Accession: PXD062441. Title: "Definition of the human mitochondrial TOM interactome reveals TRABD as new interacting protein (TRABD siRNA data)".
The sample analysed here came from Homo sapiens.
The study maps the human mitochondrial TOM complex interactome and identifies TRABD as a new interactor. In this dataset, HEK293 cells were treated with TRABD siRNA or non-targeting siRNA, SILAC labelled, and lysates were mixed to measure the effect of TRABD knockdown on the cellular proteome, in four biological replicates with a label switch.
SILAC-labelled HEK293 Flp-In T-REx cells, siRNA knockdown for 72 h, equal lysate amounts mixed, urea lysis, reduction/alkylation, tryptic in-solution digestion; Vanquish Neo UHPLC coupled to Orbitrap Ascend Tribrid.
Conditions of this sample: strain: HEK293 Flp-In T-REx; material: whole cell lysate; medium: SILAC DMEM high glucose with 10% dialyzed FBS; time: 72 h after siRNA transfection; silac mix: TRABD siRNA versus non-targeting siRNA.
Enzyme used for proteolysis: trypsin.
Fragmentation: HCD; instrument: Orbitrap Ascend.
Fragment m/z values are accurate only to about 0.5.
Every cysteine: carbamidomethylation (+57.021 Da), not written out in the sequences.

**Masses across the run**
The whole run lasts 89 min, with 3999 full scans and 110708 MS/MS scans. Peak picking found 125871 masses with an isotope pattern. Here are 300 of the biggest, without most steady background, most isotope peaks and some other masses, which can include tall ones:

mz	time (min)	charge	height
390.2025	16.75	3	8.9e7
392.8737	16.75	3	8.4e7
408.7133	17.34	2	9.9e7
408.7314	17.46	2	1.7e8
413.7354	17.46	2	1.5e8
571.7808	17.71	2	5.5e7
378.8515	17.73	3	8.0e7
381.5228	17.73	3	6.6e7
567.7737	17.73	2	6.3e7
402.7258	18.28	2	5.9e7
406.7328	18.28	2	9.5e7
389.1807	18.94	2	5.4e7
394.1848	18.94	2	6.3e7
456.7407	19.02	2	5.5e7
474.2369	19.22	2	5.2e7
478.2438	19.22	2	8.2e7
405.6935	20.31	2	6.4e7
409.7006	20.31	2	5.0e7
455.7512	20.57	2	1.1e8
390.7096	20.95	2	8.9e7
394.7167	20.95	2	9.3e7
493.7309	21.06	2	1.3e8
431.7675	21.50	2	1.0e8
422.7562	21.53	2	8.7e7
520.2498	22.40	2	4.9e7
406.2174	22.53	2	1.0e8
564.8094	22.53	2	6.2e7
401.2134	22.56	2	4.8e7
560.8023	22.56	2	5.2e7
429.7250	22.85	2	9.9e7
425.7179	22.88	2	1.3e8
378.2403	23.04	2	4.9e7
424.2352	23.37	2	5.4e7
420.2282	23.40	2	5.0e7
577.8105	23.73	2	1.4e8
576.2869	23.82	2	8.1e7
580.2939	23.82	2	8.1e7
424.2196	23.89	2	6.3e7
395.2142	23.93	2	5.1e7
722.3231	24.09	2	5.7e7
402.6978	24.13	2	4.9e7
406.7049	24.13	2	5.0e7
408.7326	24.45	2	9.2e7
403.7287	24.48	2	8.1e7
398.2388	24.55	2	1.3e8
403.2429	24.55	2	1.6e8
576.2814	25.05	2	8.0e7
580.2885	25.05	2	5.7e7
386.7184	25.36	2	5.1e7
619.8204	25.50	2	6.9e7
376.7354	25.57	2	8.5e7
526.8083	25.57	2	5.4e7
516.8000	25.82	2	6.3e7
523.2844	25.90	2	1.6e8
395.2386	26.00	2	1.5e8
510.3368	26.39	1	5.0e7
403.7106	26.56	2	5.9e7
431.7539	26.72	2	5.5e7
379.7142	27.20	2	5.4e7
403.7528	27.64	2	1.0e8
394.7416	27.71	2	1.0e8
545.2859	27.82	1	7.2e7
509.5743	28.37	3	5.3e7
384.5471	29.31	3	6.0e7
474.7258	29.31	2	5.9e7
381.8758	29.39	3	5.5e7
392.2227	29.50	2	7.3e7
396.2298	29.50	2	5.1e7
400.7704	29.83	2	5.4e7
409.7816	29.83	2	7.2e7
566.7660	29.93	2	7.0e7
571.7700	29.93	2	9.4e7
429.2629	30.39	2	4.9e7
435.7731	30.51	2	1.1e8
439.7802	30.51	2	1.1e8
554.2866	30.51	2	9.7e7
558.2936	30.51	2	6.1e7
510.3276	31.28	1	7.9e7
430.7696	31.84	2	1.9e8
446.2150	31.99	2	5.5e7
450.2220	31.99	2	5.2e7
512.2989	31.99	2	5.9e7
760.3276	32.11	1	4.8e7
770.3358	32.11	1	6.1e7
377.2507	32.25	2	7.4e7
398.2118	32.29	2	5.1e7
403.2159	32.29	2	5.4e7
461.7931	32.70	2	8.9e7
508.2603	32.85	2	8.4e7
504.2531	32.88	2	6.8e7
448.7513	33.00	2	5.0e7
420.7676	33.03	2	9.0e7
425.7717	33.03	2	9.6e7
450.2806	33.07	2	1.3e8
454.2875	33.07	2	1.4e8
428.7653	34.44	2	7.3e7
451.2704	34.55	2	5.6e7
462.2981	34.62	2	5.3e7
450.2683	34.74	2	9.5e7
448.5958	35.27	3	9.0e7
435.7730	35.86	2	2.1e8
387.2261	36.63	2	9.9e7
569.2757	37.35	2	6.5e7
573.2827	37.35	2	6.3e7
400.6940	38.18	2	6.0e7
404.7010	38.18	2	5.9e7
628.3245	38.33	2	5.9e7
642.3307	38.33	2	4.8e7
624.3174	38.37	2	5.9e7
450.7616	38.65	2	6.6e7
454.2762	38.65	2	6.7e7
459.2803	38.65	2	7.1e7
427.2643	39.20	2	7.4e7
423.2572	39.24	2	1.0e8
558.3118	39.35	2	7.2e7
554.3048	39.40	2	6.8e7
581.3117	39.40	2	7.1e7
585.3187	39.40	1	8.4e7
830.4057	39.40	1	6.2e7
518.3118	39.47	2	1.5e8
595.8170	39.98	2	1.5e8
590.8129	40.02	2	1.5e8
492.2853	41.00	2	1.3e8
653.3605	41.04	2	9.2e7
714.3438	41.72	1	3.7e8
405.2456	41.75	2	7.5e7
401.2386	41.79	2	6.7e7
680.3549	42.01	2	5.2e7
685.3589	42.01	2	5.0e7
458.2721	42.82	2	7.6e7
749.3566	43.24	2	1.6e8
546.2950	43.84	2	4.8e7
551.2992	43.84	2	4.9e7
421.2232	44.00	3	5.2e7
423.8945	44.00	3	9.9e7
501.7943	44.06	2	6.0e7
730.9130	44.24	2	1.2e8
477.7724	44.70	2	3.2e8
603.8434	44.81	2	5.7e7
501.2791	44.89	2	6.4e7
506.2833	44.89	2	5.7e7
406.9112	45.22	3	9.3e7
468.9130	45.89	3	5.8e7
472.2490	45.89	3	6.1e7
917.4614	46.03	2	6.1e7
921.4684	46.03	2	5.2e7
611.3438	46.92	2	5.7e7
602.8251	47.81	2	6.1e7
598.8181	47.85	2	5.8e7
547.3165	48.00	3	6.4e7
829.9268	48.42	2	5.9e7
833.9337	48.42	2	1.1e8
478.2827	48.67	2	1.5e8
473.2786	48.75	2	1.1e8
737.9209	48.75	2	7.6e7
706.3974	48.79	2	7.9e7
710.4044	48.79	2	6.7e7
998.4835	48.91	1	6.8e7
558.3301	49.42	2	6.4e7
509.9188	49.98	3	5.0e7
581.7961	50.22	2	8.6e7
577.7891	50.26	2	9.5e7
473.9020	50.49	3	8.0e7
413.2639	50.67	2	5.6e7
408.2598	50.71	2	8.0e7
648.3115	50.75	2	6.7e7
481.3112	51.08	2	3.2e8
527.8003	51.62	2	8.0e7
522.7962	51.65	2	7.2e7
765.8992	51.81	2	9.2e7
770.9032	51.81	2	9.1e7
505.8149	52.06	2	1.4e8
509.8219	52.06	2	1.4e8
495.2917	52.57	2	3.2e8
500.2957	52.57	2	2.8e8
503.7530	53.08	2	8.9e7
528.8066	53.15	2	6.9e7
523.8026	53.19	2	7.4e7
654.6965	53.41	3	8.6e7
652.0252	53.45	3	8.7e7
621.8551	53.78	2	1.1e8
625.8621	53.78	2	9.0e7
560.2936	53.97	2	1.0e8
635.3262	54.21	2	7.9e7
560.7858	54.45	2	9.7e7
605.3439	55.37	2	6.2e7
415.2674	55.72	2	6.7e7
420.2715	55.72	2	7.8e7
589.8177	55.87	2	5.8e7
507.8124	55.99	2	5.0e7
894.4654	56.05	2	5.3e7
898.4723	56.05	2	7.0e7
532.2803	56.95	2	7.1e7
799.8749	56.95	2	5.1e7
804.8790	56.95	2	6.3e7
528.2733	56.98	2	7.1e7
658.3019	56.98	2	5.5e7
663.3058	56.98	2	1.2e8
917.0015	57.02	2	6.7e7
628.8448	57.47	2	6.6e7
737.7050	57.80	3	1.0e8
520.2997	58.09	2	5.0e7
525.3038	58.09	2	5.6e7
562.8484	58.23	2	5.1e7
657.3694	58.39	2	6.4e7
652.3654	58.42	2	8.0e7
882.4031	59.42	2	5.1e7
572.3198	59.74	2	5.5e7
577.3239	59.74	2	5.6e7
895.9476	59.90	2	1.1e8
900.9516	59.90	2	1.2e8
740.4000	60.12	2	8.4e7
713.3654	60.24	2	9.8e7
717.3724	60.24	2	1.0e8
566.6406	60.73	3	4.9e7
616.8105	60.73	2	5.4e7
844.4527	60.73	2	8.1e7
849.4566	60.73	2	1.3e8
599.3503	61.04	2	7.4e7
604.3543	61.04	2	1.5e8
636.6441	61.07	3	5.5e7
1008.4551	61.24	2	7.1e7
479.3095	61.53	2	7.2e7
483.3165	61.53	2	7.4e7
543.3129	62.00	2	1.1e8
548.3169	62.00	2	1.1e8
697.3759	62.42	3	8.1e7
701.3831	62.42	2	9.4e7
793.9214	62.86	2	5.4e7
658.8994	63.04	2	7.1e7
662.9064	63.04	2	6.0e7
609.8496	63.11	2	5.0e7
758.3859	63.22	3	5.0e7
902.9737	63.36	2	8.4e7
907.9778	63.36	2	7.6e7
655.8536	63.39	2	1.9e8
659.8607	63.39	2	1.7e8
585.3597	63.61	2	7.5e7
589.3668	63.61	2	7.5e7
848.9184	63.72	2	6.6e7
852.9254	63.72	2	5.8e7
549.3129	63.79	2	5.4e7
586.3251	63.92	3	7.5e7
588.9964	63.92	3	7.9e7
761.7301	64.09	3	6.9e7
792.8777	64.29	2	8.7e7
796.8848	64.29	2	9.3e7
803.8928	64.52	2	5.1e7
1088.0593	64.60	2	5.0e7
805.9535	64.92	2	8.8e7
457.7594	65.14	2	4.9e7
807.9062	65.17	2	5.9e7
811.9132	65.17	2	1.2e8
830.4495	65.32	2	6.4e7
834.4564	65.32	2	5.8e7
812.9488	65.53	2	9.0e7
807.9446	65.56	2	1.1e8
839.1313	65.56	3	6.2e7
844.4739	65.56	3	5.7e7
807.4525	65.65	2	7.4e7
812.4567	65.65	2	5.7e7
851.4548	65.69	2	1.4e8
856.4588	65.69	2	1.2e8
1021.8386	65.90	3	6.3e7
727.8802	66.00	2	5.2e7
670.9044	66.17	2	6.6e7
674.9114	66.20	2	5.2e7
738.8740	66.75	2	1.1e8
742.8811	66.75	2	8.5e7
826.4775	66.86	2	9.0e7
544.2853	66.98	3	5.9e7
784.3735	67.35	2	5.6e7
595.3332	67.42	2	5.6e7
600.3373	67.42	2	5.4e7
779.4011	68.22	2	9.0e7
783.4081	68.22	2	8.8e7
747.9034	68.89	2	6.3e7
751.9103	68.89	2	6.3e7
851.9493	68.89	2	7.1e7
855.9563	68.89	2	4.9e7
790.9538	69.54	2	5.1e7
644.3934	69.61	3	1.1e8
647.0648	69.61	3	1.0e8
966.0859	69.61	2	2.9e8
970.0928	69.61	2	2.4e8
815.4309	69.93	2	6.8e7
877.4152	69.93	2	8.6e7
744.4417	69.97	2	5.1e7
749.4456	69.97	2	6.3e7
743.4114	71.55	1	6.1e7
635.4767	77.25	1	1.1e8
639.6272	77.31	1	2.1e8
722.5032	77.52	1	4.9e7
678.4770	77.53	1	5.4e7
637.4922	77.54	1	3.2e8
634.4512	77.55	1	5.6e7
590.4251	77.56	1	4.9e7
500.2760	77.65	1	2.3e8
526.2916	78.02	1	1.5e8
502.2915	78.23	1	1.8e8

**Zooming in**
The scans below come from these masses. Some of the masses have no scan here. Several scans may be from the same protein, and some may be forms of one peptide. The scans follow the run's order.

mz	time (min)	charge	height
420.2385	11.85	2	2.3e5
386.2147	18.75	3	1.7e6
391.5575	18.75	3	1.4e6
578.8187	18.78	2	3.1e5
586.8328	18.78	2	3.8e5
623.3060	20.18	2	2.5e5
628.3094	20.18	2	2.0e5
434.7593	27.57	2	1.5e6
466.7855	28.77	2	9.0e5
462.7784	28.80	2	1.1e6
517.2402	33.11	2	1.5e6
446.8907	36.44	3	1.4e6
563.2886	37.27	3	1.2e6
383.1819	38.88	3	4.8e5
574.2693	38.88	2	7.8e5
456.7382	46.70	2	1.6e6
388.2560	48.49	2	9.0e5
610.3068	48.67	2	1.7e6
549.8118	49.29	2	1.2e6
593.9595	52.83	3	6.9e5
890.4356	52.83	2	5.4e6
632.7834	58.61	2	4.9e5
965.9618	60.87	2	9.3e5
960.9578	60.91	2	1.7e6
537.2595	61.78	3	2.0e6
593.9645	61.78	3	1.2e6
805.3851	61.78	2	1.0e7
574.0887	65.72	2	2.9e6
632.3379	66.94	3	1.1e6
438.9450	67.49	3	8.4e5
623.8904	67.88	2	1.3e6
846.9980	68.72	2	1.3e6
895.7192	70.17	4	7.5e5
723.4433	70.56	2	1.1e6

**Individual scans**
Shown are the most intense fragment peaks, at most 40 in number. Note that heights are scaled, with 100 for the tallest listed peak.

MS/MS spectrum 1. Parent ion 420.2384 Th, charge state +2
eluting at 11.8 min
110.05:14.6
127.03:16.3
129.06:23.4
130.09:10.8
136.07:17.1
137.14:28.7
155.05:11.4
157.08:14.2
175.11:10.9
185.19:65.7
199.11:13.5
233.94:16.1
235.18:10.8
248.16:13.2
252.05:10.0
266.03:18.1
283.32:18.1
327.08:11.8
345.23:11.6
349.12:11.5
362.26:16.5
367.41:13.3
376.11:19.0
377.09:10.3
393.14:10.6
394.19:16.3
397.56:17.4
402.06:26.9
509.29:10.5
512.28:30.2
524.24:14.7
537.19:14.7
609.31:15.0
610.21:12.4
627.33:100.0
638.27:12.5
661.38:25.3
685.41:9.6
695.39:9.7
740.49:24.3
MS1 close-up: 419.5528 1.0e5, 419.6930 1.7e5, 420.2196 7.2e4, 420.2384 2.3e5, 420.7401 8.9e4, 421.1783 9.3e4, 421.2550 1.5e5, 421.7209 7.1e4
Matches:
#1 VIDTQQK(+8) - very strong, 99%
Source protein: Prefoldin subunit 1 (PFDN1, O60925)
Fragment ions: 627.33 is y5 | 185.19 is a2 | 512.28 is y4 | 137.14 is y1-18 | 740.49 is y6 | 283.32 is y2 | 394.19 is y3-17 | 609.31 is y5-18 | 155.05 is y1 | 685.41 is b6

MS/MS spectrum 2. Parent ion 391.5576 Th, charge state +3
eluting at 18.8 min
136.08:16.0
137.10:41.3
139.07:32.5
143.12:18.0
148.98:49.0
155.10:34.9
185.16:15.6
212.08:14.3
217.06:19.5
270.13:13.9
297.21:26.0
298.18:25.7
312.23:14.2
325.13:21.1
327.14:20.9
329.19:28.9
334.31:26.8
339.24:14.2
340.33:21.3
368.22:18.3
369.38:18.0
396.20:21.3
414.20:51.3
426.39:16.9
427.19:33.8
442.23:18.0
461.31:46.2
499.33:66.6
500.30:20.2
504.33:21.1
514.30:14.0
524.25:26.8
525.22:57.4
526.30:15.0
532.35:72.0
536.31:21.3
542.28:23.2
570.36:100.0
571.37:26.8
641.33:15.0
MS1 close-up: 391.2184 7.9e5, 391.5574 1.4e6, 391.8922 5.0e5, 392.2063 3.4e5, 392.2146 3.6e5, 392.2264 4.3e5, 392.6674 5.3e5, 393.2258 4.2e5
Matches:
#1 K(+8)GPGLAVQSGDK(+8) - very strong, 99%
Source protein: RNA-binding protein 14 (RBM14, Q96PK6)
Fragment ions: 532.35 is b6 | 525.22 is y5-17 | 414.20 is y4 | 461.31 is b5 | 137.10 is y1-18 | 155.10 is y1 | 524.25 is y5-18 | 542.28 is y5 | 396.20 is y4-18 | 327.14 is y3 | 442.23 is y9^2 | 526.30 is y5-17+i | 641.33 is y6 | 514.30 is b6-18 | 270.13 is y2

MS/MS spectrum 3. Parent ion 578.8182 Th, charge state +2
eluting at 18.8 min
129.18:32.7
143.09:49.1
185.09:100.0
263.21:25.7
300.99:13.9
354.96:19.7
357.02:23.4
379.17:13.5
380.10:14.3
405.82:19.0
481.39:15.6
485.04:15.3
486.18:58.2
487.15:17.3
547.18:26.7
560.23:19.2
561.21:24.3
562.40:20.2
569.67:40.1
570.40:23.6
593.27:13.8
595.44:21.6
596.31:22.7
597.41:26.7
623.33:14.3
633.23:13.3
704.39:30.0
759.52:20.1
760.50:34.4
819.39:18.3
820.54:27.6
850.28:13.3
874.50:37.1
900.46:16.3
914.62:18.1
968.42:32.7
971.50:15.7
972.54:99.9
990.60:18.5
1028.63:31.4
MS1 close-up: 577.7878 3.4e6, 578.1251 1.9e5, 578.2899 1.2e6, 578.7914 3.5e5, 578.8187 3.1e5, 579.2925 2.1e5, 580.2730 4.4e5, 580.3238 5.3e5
Matches:
#1 KGPGLAVQSGDK - very strong, 99%
Source protein: RNA-binding protein 14 (RBM14, Q96PK6)
Fragment ions: 486.18 is y10^2 | 569.67 is p-18^2 | 874.50 is y9 | 129.18 is y1-18 | 1028.63 is y11 | 704.39 is y7 | 820.54 is b9-18 | 595.44 is a7 | 971.50 is y10 | 623.33 is b7 | 633.23 is y6

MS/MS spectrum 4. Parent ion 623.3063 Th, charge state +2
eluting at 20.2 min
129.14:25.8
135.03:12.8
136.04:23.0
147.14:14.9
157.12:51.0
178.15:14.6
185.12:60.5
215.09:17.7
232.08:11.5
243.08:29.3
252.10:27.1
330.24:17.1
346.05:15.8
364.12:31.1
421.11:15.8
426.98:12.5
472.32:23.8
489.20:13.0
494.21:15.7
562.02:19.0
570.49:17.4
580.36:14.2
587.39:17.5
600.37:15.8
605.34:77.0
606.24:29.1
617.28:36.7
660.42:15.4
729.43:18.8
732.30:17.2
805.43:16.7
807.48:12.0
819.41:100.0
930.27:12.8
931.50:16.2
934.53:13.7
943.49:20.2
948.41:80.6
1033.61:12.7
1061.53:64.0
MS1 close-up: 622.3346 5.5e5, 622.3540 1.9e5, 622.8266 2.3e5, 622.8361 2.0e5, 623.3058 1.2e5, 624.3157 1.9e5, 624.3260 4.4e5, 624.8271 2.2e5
Matches:
#1 AIIESDQEQGR - very strong, 99%
Source protein: Secernin-1 (SCRN1, Q12765)
Fragment ions: 819.41 is y7 | 948.41 is y8 | 1061.53 is y9 | 185.12 is b2 | 157.12 is a2 or y1-18 | 617.28 is y5 | 215.09 is y2-17 | 732.30 is y6 | 600.37 is y5-17 | 489.20 is y4 | 232.08 is y2

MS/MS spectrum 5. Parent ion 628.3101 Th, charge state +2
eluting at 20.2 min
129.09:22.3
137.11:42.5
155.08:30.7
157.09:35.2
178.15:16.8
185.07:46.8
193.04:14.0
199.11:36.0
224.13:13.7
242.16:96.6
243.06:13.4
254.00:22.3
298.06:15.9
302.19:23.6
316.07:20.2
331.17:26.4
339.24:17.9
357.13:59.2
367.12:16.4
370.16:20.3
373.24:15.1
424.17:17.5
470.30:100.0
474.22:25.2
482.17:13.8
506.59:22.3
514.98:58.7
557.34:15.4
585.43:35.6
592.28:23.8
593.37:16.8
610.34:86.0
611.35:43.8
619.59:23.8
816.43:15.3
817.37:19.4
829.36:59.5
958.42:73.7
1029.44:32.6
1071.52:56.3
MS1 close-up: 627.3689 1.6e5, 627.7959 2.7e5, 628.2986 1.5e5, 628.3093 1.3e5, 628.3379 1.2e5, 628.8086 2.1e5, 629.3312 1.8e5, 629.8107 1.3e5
Against scan 4, the neutral mass is about 10.01 Da heavier. Moved by the same mass: scan 4's y2 to 242.16, y7 to 829.36, y8 to 958.42, y9 to 1071.52.
Matches:
#1 AIIESDQEQGR(+10) - very strong, 99%
Source protein: Secernin-1 (SCRN1, Q12765)
Fragment ions: 242.16 is y2 | 958.42 is y8 | 829.36 is y7 | 1071.52 is y9 | 185.07 is y1 or b2 | 157.09 is a2 | 619.59 is p-18^2 | 370.16 is y3 | 482.17 is y4-17 | 224.13 is y2-18

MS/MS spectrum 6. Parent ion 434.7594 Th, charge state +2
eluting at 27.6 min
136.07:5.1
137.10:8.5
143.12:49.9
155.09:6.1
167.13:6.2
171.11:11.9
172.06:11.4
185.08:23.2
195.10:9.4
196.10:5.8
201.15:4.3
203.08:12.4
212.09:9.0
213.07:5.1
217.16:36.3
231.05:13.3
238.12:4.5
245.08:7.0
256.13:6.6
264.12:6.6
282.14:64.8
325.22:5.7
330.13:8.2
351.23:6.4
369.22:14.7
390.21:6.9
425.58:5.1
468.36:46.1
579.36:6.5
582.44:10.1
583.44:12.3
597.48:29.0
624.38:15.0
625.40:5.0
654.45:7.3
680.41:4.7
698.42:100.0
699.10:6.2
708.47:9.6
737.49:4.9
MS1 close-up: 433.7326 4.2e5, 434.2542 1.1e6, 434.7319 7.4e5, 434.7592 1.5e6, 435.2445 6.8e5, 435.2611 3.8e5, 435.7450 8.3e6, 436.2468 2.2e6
Matches:
#1 AVTEVLAR(+10) - very strong, 99%
Source protein: Endophilin-A2 (SH3GL1, Q99961)
Fragment ions: 698.42 is y6 | 143.12 is a2 | 468.36 is y4 | 597.48 is y5 | 185.08 is y1 | 369.22 is y3 | 171.11 is b2 | 256.13 is y2 | 579.36 is y5-18 | 351.23 is y3-18 | 167.13 is y1-18 | 680.41 is y6-18 | 238.12 is y2-18

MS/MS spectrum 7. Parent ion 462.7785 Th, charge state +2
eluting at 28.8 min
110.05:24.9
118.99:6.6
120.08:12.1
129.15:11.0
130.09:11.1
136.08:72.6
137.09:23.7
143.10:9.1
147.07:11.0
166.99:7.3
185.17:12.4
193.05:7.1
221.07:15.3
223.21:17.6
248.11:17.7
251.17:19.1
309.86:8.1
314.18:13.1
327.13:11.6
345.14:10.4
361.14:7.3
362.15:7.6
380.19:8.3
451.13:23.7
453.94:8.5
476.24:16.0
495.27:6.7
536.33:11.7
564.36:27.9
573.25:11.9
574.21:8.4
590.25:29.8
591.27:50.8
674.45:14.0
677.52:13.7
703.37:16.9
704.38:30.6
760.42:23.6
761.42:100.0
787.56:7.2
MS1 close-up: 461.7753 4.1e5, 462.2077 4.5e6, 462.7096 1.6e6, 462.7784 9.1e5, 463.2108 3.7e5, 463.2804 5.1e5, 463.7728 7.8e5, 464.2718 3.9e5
Matches:
#1 HLEAILTK - very strong, 99%
Source protein: HEAT repeat-containing protein 1 (HEATR1, Q9H583)
Fragment ions: 564.36 is b5 | 451.13 is b4 | 760.42 is b7-18 | 251.17 is b2 | 248.11 is y2 | 223.21 is a2 | 674.45 is y6 | 677.52 is b6 | 130.09 is y1-17 | 147.07 is y1 | 129.15 is y1-18 | 453.94 is p-18^2 | 380.19 is b3 | 362.15 is b3-18 | 361.14 is y3 | 787.56 is y7

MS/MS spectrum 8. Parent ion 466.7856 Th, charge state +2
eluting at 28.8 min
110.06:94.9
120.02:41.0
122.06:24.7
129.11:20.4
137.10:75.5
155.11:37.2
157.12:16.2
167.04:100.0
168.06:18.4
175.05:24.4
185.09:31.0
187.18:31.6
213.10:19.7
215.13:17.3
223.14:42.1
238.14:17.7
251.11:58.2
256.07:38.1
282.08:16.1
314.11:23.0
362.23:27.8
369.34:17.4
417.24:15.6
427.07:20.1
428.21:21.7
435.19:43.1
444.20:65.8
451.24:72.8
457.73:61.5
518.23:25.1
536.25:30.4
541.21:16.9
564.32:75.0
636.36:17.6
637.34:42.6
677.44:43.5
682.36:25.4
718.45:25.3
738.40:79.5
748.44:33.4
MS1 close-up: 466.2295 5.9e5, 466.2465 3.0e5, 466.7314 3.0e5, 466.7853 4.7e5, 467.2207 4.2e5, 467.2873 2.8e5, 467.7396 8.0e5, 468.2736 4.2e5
Relative to scan 7, the neutral mass is about 8.01 Da heavier. The peaks in common include scan 7's b2, b4, b5 and b6. Moved by the same mass: that scan's y1 to 155.11, y2 to 256.07, y3 to 369.34, y6 to 682.36.
Matches:
#1 HLEAILTK(+8) - very strong, 99%
Source protein: HEAT repeat-containing protein 1 (HEATR1, Q9H583)
Fragment ions: 137.10 is y1-18 | 564.32 is b5 | 451.24 is b4 | 457.73 is p-18^2 | 251.11 is b2 | 677.44 is b6 | 223.14 is a2 | 256.07 is y2 | 155.11 is y1 | 362.23 is b3-18 | 682.36 is y6 | 238.14 is y2-18 | 369.34 is y3

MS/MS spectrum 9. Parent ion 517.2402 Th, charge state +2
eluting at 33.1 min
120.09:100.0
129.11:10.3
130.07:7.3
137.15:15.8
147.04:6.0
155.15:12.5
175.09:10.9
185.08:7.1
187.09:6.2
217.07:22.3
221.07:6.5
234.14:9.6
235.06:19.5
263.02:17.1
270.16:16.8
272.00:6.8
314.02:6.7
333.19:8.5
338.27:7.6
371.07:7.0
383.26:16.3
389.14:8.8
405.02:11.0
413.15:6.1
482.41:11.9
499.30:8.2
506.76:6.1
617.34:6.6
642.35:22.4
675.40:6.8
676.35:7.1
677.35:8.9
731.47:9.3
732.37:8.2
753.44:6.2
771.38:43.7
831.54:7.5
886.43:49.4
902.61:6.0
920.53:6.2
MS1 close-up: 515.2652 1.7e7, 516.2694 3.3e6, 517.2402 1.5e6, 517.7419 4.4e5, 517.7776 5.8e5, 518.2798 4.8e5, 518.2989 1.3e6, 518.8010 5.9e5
Matches:
#1 FDECVLDK(+8) - very strong, 99%
Source protein: NADH dehydrogenase [ubiquinone] 1 alpha subcomplex subunit 8 (NDUFA8, P51970)
Fragment ions: 886.43 is y7 | 771.38 is y6 | 642.35 is y5 | 235.06 is a2 | 263.02 is b2 | 270.16 is y2 | 383.26 is y3 | 137.15 is y1-18 | 155.15 is y1 | 482.41 is y4 | 753.44 is y6-18

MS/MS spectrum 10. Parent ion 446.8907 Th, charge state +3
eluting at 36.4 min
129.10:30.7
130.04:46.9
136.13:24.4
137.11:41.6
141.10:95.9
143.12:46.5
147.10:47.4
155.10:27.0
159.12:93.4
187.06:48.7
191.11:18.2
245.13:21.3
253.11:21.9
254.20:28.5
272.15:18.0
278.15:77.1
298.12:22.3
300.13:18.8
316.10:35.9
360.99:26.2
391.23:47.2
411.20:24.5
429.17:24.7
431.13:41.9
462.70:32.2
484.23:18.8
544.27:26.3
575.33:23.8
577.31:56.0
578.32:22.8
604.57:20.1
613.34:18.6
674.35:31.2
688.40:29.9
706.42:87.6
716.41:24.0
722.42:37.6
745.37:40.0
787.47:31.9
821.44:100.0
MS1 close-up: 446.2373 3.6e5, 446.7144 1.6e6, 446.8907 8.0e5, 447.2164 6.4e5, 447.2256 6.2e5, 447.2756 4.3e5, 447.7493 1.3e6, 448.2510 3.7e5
Matches:
#1 LWDHATMTEVK(+8) - very strong, 99%
Source protein: Serine-threonine kinase receptor-associated protein (STRAP, Q9Y3F4)
Fragment ions: 159.12 is immonium W | 137.11 is y1-18 | 462.70 is y8^2 | 787.47 is y7 | 254.20 is y2 | 155.10 is y1 | 716.41 is y6 | 484.23 is y4 | 300.13 is b2 | 613.34 is y10^2 | 272.15 is a2

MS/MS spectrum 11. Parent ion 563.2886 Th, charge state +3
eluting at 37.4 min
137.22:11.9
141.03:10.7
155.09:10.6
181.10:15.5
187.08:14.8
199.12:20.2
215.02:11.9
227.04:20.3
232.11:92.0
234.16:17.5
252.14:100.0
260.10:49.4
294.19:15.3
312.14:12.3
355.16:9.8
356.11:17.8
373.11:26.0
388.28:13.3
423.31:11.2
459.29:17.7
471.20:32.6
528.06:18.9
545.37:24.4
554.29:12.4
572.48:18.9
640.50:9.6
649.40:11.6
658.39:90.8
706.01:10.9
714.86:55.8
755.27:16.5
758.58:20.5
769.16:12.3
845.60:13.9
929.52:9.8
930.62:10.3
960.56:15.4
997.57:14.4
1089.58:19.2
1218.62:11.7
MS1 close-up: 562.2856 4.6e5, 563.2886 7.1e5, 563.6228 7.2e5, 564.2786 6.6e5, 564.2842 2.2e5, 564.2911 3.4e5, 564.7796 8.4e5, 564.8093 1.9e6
Matches:
#1 CVLPEEDSGELAK(+8)PK(+8) - very strong, 99%
Source protein: Serine-threonine kinase receptor-associated protein (STRAP, Q9Y3F4)
Fragment ions: 252.14 is y2 | 232.11 is a2 | 658.39 is y12^2 | 714.86 is y13^2 | 260.10 is b2 | 373.11 is b3 | 545.37 is y10^2 | 758.58 is y7 or b14-18^2 | 1089.58 is y10 | 572.48 is y5 | 459.29 is y4 | 234.16 is y2-18 | 960.56 is y9 | 187.08 is b3^2 | 845.60 is y8 | 388.28 is y3 | 1218.62 is y11 | 649.40 is y12-18^2 | 423.31 is y8^2 | 706.01 is y13-18^2 | 155.09 is y1 | 355.16 is b3-18

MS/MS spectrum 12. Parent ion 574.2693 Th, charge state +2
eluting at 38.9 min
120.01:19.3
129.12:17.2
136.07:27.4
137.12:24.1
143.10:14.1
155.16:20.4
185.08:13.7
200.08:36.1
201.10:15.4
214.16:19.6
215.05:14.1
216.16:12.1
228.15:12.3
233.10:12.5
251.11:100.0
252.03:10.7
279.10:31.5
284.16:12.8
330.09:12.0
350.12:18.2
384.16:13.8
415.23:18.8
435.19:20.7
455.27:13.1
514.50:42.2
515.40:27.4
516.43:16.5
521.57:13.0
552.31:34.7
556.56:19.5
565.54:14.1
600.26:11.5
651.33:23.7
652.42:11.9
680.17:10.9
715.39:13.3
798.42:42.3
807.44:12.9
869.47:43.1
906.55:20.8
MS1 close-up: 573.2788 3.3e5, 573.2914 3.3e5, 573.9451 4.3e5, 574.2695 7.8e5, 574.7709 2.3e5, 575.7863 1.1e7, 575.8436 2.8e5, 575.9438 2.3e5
Matches:
#1 DYAFVHMEK(+8) - very strong, 99%
Source protein: RNA-binding protein 14 (RBM14, Q96PK6)
Fragment ions: 251.11 is a2 | 869.47 is y7 | 798.42 is y6 | 552.31 is y4 | 279.10 is b2 | 136.07 is immonium Y | 651.33 is y5 | 435.19 is y7^2 | 155.16 is y1 | 120.01 is immonium F | 415.23 is y3 | 350.12 is b3 | 565.54 is p-18^2 | 715.39 is b6-18 | 284.16 is y2 | 652.42 is y5+i

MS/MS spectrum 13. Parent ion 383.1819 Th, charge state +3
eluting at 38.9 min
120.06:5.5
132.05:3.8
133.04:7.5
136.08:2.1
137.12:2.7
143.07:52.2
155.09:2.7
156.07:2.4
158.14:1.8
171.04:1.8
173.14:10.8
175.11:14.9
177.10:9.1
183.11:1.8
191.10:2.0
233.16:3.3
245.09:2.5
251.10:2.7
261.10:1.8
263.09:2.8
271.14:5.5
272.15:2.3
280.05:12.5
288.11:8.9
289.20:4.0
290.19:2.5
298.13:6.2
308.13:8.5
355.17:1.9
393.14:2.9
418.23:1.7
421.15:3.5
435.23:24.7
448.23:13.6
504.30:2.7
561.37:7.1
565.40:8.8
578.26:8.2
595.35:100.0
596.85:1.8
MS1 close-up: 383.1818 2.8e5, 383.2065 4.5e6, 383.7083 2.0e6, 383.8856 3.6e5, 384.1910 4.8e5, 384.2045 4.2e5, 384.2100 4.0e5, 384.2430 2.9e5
Matches: no peptide assigned

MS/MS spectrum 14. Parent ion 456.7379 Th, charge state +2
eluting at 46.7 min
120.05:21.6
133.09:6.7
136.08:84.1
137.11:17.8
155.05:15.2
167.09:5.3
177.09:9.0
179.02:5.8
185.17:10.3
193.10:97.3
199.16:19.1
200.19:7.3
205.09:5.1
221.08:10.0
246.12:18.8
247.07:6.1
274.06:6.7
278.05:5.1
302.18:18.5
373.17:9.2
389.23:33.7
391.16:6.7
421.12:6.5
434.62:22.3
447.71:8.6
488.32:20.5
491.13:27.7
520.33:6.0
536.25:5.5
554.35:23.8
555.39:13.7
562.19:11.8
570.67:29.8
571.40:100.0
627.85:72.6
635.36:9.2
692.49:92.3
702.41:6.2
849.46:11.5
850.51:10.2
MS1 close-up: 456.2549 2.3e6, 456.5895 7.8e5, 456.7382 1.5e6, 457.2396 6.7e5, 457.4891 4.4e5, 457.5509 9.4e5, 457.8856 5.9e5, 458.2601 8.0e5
Matches:
#1 GYGFVSFK(+8) - very strong, 99%
Source protein: RNA-binding protein 42 (RBM42, Q9BTD8)
Fragment ions: 193.10 is a2 | 692.49 is y6 | 136.08 is immonium Y | 389.23 is y3 | 120.05 is immonium F | 488.32 is y4 | 302.18 is y2 | 155.05 is y1 | 221.08 is b2 | 635.36 is y5 | 447.71 is p-18^2 | 278.05 is b3

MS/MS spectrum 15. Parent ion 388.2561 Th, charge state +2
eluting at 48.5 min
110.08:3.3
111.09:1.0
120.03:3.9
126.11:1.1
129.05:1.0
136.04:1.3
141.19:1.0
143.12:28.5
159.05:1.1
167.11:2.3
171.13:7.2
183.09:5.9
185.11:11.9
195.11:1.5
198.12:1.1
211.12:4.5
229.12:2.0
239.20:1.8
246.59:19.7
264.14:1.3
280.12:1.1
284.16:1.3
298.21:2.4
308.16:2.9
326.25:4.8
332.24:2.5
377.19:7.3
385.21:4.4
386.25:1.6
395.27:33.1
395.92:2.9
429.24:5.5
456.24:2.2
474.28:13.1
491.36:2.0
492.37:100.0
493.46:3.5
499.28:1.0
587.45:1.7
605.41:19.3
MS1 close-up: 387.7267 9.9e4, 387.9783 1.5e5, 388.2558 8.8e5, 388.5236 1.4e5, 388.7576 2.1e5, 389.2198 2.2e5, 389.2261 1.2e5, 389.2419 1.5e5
Matches:
#1 GLLPPLR(+10) - very strong, 98%
Source protein: RNA-binding protein 42 (RBM42, Q9BTD8) (or a close relative)
Fragment ions: 492.37 is y4 | 395.27 is y3 | 143.12 is a2 | 246.59 is y4^2 | 605.41 is y5 | 474.28 is y4-18 | 185.11 is y1 | 377.19 is y3-18 | 171.13 is b2 | 493.46 is y4+i | 298.21 is y2 | 167.11 is y1-18

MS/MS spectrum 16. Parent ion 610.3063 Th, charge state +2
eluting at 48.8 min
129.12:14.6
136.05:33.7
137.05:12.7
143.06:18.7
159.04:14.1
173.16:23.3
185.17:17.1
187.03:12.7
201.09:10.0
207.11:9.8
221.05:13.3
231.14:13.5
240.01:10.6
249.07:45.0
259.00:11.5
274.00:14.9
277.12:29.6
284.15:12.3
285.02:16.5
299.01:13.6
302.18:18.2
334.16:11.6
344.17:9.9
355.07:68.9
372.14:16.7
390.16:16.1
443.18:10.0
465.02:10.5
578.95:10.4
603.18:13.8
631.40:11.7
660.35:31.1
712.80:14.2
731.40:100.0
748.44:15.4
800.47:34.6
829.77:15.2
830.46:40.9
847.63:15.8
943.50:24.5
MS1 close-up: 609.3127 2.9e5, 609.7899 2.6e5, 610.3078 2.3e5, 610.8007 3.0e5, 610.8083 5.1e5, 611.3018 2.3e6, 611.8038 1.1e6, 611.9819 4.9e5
Matches:
#1 EFLVAGGEDFK(+8) - very strong, 99%
Source protein: Serine-threonine kinase receptor-associated protein (STRAP, Q9Y3F4)
Fragment ions: 731.40 is y7 | 249.07 is a2 | 830.46 is y8 | 660.35 is y6 | 277.12 is b2 | 943.50 is y9 | 302.18 is y2 | 372.14 is b3-18 | 390.16 is b3 | 603.18 is y5 | 284.15 is y2-18

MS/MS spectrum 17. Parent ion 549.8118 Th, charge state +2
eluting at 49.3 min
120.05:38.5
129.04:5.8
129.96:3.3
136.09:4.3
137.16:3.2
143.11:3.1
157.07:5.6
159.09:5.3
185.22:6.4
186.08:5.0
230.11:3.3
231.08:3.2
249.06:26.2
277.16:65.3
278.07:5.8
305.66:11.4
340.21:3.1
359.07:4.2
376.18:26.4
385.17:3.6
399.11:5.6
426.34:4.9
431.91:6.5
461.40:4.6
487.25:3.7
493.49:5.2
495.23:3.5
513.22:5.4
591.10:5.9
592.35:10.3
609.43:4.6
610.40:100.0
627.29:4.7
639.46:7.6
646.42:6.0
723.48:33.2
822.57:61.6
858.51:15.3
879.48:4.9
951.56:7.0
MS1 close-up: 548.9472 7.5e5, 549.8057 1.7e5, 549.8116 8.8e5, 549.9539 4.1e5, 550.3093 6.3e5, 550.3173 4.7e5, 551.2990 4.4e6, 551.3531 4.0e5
Matches:
#1 FEVIPQSIR(+10) - very strong, 99%
Source protein: Transmembrane 9 superfamily member 4 (TM9SF4, Q92544)
Fragment ions: 610.40 is y5 | 277.16 is b2 | 822.57 is y7 | 723.48 is y6 | 376.18 is b3 | 249.06 is a2 | 305.66 is y5^2 | 592.35 is y5-18 | 951.56 is y8 | 185.22 is y1 | 461.40 is a4 | 385.17 is y3 | 495.23 is y4-18

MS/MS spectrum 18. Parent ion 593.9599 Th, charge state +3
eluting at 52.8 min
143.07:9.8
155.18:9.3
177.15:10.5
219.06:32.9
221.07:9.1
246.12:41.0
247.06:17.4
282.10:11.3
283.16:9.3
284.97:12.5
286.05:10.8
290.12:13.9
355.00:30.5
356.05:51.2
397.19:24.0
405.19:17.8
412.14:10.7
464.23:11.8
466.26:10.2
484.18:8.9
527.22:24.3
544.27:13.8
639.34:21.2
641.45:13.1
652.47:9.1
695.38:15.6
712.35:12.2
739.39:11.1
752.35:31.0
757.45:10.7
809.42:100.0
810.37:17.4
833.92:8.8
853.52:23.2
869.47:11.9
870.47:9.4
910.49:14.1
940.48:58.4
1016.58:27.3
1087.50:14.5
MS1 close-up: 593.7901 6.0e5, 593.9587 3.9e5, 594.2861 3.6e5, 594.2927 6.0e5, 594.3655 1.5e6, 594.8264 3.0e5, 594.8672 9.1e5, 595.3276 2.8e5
Matches:
#1 CIPALDSLTPANEDQK(+8) - very strong, 98%
Source protein: 60 kDa heat shock protein, mitochondrial (HSPD1, P10809)
Fragment ions: 809.42 is y7 | 246.12 is a2 | 527.22 is y4 | 405.19 is y7^2 | 695.38 is y6-17 | 910.49 is y8 | 641.45 is y5 | 712.35 is y6 | 739.39 is b7-18 | 757.45 is b7 | 155.18 is y1

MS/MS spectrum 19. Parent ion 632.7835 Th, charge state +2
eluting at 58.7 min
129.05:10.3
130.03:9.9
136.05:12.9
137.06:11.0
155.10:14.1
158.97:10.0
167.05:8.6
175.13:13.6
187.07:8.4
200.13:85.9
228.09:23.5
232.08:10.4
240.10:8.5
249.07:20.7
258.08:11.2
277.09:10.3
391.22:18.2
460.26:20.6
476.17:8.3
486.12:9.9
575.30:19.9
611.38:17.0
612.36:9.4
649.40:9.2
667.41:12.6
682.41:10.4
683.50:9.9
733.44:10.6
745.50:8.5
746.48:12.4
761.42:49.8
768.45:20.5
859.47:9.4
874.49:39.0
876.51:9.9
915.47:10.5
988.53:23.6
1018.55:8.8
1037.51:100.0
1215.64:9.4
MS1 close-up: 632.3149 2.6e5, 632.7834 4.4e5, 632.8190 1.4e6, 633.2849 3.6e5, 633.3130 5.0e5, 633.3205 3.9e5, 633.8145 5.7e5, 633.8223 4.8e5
Matches:
#1 SDFFTSFYDK(+8) - strong, 85%
Source protein: Poly(A) polymerase alpha (PAPOLA, P51003)
Fragment ions: 768.45 is y6 | 155.10 is y1 | 175.13 is a2 | 136.05 is immonium Y | 667.41 is y5 | 915.47 is y7 | 649.40 is y5-18

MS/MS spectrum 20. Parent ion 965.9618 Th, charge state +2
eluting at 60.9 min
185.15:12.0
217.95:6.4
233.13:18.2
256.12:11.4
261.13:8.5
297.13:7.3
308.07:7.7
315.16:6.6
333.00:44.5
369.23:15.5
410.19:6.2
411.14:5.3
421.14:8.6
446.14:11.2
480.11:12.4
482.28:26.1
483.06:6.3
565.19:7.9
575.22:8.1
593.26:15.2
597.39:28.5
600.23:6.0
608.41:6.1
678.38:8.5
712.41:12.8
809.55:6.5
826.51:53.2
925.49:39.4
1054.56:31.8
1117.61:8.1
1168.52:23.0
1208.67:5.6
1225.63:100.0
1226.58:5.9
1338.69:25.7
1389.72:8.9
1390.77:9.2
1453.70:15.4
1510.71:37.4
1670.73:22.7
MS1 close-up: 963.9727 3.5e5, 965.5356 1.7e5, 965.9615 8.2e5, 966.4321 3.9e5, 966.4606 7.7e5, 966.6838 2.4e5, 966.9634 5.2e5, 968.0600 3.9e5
Matches:
#1 IFCGDLGNEVNDDILAR(+10) - very strong, 99%
Source protein: RNA-binding protein 42 (RBM42, Q9BTD8)
Fragment ions: 1225.63 is y11 | 826.51 is y7 | 925.49 is y8 | 1510.71 is y14 | 1054.56 is y9 | 597.39 is y5 | 482.28 is y4 | 1338.69 is y12 | 1168.52 is y10 | 1670.73 is y15 | 233.13 is a2 | 369.23 is y3 | 1453.70 is y13 | 593.26 is b5 | 712.41 is y6 | 185.15 is y1 | 256.12 is y2 | 421.14 is b3 | 678.38 is a6 | 261.13 is b2 | 575.22 is b5-18 | 565.19 is a5 | 809.55 is y7-17 | 1226.58 is y11+i | 1208.67 is y11-17

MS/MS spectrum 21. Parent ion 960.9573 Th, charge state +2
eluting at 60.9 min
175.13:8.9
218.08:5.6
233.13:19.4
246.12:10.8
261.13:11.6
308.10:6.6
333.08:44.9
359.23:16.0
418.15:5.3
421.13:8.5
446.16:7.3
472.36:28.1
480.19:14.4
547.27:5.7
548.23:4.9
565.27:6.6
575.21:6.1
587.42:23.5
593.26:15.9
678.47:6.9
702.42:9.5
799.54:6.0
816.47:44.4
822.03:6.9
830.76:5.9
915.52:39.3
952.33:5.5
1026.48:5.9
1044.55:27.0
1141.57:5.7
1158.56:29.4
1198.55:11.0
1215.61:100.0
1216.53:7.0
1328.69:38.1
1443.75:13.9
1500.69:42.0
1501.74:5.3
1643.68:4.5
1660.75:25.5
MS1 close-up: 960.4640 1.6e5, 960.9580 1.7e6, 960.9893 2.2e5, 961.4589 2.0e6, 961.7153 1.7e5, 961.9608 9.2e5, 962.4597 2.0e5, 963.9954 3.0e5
Against scan 20, this peptide measures about 10.01 Da lighter. Recurring here: scan 20's b2, b3 and b5. Moved by the same mass: that scan's y1 to 175.13, y2 to 246.12, y3 to 359.23, y4 to 472.36, y5 to 587.42.
Matches:
#1 IFCGDLGNEVNDDILAR - very strong, 99%
Source protein: RNA-binding protein 42 (RBM42, Q9BTD8)
Fragment ions: 1215.61 is y11 | 816.47 is y7 | 1500.69 is y14 | 915.52 is y8 | 1328.69 is y12 | 1158.56 is y10 | 472.36 is y4 | 1044.55 is y9 | 1660.75 is y15 | 587.42 is y5 | 233.13 is a2 | 359.23 is y3 | 593.26 is b5 | 1443.75 is y13 | 261.13 is b2 | 1198.55 is y11-17 | 246.12 is y2 | 702.42 is y6 | 175.13 is y1 | 421.13 is b3 | 1216.53 is y11+i | 678.47 is a6 | 822.03 is y15-18^2 | 565.27 is a5 | 575.21 is b5-18 | 799.54 is y7-17 | 830.76 is y15^2 | 1026.48 is y9-18 | 1141.57 is y10-17 | 1501.74 is y14+i | 1643.68 is y15-17

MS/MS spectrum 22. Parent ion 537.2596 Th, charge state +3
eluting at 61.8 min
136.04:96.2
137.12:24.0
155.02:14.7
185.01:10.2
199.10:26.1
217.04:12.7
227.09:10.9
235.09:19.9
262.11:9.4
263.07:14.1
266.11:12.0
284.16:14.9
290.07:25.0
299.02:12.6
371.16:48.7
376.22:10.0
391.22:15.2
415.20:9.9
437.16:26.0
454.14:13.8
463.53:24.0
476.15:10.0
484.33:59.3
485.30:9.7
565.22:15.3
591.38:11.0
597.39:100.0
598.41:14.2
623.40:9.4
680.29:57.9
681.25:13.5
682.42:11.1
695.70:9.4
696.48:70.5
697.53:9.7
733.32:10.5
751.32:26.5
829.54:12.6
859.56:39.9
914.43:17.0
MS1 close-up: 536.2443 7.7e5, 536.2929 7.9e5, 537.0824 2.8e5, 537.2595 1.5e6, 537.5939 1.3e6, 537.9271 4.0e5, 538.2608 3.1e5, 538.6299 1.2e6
Matches:
#1 CEFQDAYVLLSEK(+8) - very strong, 99%
Source protein: 60 kDa heat shock protein, mitochondrial (HSPD1, P10809)
Fragment ions: 597.39 is y5 | 136.04 is immonium Y | 696.48 is y6 | 484.33 is y4 | 680.29 is b5 | 371.16 is y3 | 859.56 is y7 | 751.32 is b6 | 437.16 is b3 | 290.07 is b2 | 914.43 is b7 | 565.22 is b4 | 284.16 is y2 | 155.02 is y1 | 598.41 is y5+i | 681.25 is b5+i | 733.32 is b6-18 | 376.22 is b6^2 | 485.30 is y4+i | 697.53 is y6+i | 262.11 is a2

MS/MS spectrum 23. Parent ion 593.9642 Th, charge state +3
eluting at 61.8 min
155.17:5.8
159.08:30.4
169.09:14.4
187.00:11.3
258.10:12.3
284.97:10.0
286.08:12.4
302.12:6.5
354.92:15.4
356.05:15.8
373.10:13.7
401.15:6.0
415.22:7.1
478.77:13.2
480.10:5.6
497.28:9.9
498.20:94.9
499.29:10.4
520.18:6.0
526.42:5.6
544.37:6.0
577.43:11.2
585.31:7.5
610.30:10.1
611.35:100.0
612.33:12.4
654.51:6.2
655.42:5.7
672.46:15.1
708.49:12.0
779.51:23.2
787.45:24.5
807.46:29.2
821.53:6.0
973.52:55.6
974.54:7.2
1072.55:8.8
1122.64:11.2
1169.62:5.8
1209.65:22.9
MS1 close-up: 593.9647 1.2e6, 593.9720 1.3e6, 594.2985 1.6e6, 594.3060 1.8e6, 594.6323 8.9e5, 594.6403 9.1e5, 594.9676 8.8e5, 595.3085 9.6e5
Matches:
#1 VWDAVSGDELMTLAHK(+8) - very strong, 99%
Source protein: Serine-threonine kinase receptor-associated protein (STRAP, Q9Y3F4)
Fragment ions: 159.08 is immonium W | 1209.65 is y11 | 356.05 is y9^3 | 354.92 is y6^2 | 286.08 is b2 or b5^2 | 708.49 is y6 | 1122.64 is y10 | 577.43 is y5 | 1072.55 is b10 | 401.15 is b3 | 821.53 is y7 | 155.17 is y1

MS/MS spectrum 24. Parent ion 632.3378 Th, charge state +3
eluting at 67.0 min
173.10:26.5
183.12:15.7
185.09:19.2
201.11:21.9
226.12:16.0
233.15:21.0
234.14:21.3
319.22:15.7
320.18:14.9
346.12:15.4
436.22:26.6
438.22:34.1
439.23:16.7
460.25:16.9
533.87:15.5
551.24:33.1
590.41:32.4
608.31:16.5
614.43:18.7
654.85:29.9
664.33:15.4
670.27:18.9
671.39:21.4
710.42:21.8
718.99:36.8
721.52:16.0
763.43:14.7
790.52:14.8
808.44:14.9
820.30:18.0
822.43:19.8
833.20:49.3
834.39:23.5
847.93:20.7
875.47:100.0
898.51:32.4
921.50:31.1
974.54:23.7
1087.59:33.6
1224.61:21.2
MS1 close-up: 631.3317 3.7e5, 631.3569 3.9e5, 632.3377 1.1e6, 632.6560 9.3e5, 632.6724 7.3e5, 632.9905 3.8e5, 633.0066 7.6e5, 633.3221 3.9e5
Matches:
#1 VTDEILHLVPNIDNFR - very strong, 99%
Source protein: Poly(A) polymerase alpha (PAPOLA, P51003) (or a close relative)
Fragment ions: 875.47 is y7 | 438.22 is y7^2 | 1087.59 is y9 | 551.24 is y4 | 898.51 is y15^2 | 921.50 is b8 | 436.22 is y3 | 173.10 is a2 | 974.54 is y8 | 201.11 is b2 | 671.39 is b6 | 1224.61 is y10 | 847.93 is y14^2 | 721.52 is b13-18^2 | 183.12 is b2-18 | 664.33 is y5 | 808.44 is b7 | 790.52 is y13^2

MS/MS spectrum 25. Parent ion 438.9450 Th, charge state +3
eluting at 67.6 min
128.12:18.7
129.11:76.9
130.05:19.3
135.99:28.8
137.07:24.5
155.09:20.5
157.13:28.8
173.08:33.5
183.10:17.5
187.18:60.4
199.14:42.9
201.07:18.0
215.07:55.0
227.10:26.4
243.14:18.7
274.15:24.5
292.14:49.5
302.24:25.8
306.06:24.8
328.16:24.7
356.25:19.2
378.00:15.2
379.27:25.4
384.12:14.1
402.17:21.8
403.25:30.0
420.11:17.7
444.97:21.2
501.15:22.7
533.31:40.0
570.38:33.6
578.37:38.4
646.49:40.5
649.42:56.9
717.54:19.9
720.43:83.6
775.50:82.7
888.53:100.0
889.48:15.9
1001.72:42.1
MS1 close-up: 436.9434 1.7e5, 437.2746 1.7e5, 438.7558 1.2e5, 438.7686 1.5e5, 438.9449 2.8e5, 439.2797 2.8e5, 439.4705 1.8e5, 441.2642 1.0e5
Matches:
#1 VTLILELLQHK(+8) - very strong, 99%
Source protein: HEAT repeat-containing protein 1 (HEATR1, Q9H583)
Fragment ions: 888.53 is y7 | 775.50 is y6 | 292.14 is y2 | 1001.72 is y8 | 646.49 is y5 | 533.31 is y4 | 173.08 is a2 | 403.25 is y3-17 | 379.27 is y6-18^2 | 274.15 is y2-18 | 501.15 is y8^2 | 402.17 is y3-18 | 444.97 is y7^2 | 155.09 is y1 | 201.07 is b2 | 420.11 is y3 | 183.10 is b2-18 | 889.48 is y7+i

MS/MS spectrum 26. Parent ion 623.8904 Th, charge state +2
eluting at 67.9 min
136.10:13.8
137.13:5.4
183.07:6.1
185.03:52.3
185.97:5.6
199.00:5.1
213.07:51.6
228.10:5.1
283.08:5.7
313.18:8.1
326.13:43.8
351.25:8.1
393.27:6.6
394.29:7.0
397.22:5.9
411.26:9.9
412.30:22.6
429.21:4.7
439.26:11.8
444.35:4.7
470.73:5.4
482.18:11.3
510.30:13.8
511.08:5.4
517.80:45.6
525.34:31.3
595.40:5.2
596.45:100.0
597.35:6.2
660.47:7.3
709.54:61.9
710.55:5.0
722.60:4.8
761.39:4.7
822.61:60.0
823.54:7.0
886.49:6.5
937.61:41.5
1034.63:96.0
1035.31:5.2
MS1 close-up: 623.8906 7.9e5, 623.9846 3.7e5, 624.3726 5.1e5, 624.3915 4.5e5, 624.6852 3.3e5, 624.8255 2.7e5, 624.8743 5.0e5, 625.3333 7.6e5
Matches:
#1 LVPDLLAIVQR(+10) - very strong, 99%
Source protein: HEAT repeat-containing protein 1 (HEATR1, Q9H583)
Fragment ions: 596.45 is y5 | 1034.63 is y9 | 709.54 is y6 | 822.61 is y7 | 185.03 is y1 | 213.07 is b2 | 517.80 is y9^2 | 937.61 is y8 | 525.34 is y4 | 412.30 is y3 | 510.30 is a5 | 313.18 is y2 | 823.54 is y7+i | 394.29 is y3-18 | 597.35 is y5+i | 397.22 is a4 | 710.55 is y6+i | 722.60 is b7

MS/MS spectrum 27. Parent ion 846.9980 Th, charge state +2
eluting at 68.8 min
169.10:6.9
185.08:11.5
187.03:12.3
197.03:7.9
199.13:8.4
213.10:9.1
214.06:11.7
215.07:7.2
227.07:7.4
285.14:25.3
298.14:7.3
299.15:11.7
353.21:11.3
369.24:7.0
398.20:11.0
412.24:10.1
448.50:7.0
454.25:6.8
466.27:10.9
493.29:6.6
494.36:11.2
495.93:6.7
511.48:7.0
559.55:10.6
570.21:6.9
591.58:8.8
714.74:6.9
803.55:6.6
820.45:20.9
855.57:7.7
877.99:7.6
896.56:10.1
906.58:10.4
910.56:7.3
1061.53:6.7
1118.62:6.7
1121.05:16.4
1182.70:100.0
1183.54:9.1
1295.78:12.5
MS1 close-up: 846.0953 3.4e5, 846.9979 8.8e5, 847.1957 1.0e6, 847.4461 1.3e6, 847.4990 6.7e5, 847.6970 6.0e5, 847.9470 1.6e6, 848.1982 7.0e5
Matches:
#1 VNALLPTETFIPVIR(+10) - very strong, 99%
Source protein: HEAT repeat-containing protein 1 (HEATR1, Q9H583)
Fragment ions: 1182.70 is y10 | 285.14 is b3 | 820.45 is b8-18 | 1295.78 is y11 | 214.06 is b2 | 185.08 is y1 | 494.36 is y4 | 398.20 is b4 | 1183.54 is y10+i | 197.03 is b2-17 | 855.57 is y7 | 298.14 is y2 | 511.48 is b5 | 493.29 is b5-18

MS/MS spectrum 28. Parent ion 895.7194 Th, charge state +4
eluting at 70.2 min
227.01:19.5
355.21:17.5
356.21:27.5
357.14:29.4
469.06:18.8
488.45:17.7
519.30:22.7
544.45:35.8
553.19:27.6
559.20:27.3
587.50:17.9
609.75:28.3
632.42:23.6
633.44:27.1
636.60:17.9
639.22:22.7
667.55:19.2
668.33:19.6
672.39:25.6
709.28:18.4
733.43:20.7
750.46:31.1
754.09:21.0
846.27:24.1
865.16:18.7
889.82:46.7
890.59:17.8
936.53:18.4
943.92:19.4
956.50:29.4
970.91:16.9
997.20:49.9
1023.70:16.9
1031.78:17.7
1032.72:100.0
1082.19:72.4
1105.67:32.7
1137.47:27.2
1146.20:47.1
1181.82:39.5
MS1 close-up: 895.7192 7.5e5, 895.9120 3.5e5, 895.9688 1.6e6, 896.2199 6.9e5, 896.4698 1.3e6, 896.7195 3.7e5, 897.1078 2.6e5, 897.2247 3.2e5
Matches:
#1 QSK(+8)PVTTPEEIAQVATISANGDK(+8)EIGNIISDAMK(+8) - strong, 90%
Source protein: 60 kDa heat shock protein, mitochondrial (HSPD1, P10809)
Fragment ions: 1032.72 is y20^2 | 1082.19 is y21^2 | 997.20 is y19^2 | 1146.20 is y22^2 | 889.82 is y17^2 | 1181.82 is y23^2 | 1105.67 is b10 | 750.46 is b7 | 956.50 is y9 | 357.14 is y3 | 609.75 is b11^2 | 553.19 is b10^2 | 559.20 is y5 | 672.39 is y6 | 632.42 is b6-17 | 754.09 is y14^2 | 733.43 is b7-17 | 709.28 is b13^2 | 1023.70 is y20-18^2

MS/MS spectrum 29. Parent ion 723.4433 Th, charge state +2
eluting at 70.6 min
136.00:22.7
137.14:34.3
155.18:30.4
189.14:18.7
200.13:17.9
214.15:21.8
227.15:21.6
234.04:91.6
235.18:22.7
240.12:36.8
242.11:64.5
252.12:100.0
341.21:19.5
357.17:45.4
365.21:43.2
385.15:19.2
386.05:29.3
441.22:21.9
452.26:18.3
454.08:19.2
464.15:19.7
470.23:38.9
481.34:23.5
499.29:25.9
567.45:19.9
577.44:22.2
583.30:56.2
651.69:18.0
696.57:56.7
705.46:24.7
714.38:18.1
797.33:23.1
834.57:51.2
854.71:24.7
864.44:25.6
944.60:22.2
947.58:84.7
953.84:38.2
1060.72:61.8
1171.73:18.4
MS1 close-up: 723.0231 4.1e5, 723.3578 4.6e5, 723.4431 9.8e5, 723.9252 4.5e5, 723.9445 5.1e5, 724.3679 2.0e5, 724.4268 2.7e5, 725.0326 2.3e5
Matches:
#1 GSLQILDQLLLPK(+8) - very strong, 99%
Source protein: Methylthioribose-1-phosphate isomerase (MRI1, Q9BV20)
Fragment ions: 252.12 is y2 | 234.04 is y2-18 | 947.58 is y8 | 1060.72 is y9 | 834.57 is y7 | 365.21 is y3 | 240.12 is b3-18 | 137.14 is y1-18 | 155.18 is y1 | 386.05 is b4 | 499.29 is b5 | 481.34 is b5-18 | 1171.73 is y10-17 | 714.38 is p-18^2 | 651.69 is y11^2

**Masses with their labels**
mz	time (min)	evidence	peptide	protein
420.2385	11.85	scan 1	VIDTQQK(+8)	PFDN1
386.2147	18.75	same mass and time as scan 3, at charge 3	KGPGLAVQSGDK	RBM14
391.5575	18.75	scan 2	K(+8)GPGLAVQSGDK(+8)	RBM14
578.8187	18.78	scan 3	KGPGLAVQSGDK	RBM14
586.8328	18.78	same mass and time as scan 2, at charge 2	K(+8)GPGLAVQSGDK(+8)	RBM14
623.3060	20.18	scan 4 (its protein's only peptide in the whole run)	AIIESDQEQGR	SCRN1 (rests on one peptide)
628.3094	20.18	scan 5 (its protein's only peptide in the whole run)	AIIESDQEQGR(+10)	SCRN1 (rests on one peptide)
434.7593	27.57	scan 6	AVTEVLAR(+10)	SH3GL1
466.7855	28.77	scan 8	HLEAILTK(+8)	HEATR1
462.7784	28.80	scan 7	HLEAILTK	HEATR1
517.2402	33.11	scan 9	FDECVLDK(+8)	NDUFA8
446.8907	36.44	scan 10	LWDHATMTEVK(+8)	STRAP
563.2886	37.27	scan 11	CVLPEEDSGELAK(+8)PK(+8)	STRAP
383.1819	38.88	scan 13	unknown	-
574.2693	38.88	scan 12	DYAFVHMEK(+8)	RBM14
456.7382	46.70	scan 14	GYGFVSFK(+8)	RBM42
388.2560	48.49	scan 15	GLLPPLR(+10)	RBM42 (or a close relative)
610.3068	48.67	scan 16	EFLVAGGEDFK(+8)	STRAP
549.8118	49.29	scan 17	FEVIPQSIR(+10)	TM9SF4
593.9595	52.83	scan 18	CIPALDSLTPANEDQK(+8)	HSPD1
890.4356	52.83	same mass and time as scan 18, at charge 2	CIPALDSLTPANEDQK(+8)	HSPD1
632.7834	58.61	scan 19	SDFFTSFYDK(+8)	PAPOLA
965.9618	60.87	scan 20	IFCGDLGNEVNDDILAR(+10)	RBM42
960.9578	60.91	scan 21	IFCGDLGNEVNDDILAR	RBM42
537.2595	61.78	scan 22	CEFQDAYVLLSEK(+8)	HSPD1
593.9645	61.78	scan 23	VWDAVSGDELMTLAHK(+8)	STRAP
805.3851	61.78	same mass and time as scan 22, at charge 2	CEFQDAYVLLSEK(+8)	HSPD1
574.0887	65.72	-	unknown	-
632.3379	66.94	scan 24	VTDEILHLVPNIDNFR	PAPOLA (or a close relative)
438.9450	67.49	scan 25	VTLILELLQHK(+8)	HEATR1
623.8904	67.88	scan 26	LVPDLLAIVQR(+10)	HEATR1
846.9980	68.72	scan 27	VNALLPTETFIPVIR(+10)	HEATR1
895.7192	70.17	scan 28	QSK(+8)PVTTPEEIAQVATISANGDK(+8)EIGNIISDAMK(+8)	HSPD1
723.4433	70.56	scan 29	GSLQILDQLLLPK(+8)	MRI1

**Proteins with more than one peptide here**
- Scans 2, 3 and 12: 2 peptides of RNA-binding protein 14 (RBM14, Q96PK6). These scans cover residues 113-121 and 153-164 of its 669 residues.
- Scans 7, 8, 25, 26 and 27: 4 peptides of HEAT repeat-containing protein 1 (HEATR1, Q9H583). These scans cover residues 378-385, 1207-1217, 1591-1605 and 1644-1654 of its 2144 residues.
- Scans 10, 11, 16 and 23: 4 peptides of Serine-threonine kinase receptor-associated protein (STRAP, Q9Y3F4). These scans cover residues 85-100, 168-178, 236-246 and 305-319 of its 350 residues.
- Scans 14, 15, 20 and 21: 3 peptides of RNA-binding protein 42 (RBM42, Q9BTD8). These scans cover residues 307-313, 383-399 and 423-430 of its 480 residues. 1 of the peptides could also come from a close relative.
- Scans 18, 22 and 28: 3 peptides of 60 kDa heat shock protein, mitochondrial (HSPD1, P10809). These scans cover residues 158-191, 237-249 and 447-462 of its 573 residues.
- Scans 19 and 24: 2 peptides of Poly(A) polymerase alpha (PAPOLA, P51003). These scans cover residues 127-136 and 206-221 of its 745 residues. 1 of the peptides could also come from a close relative.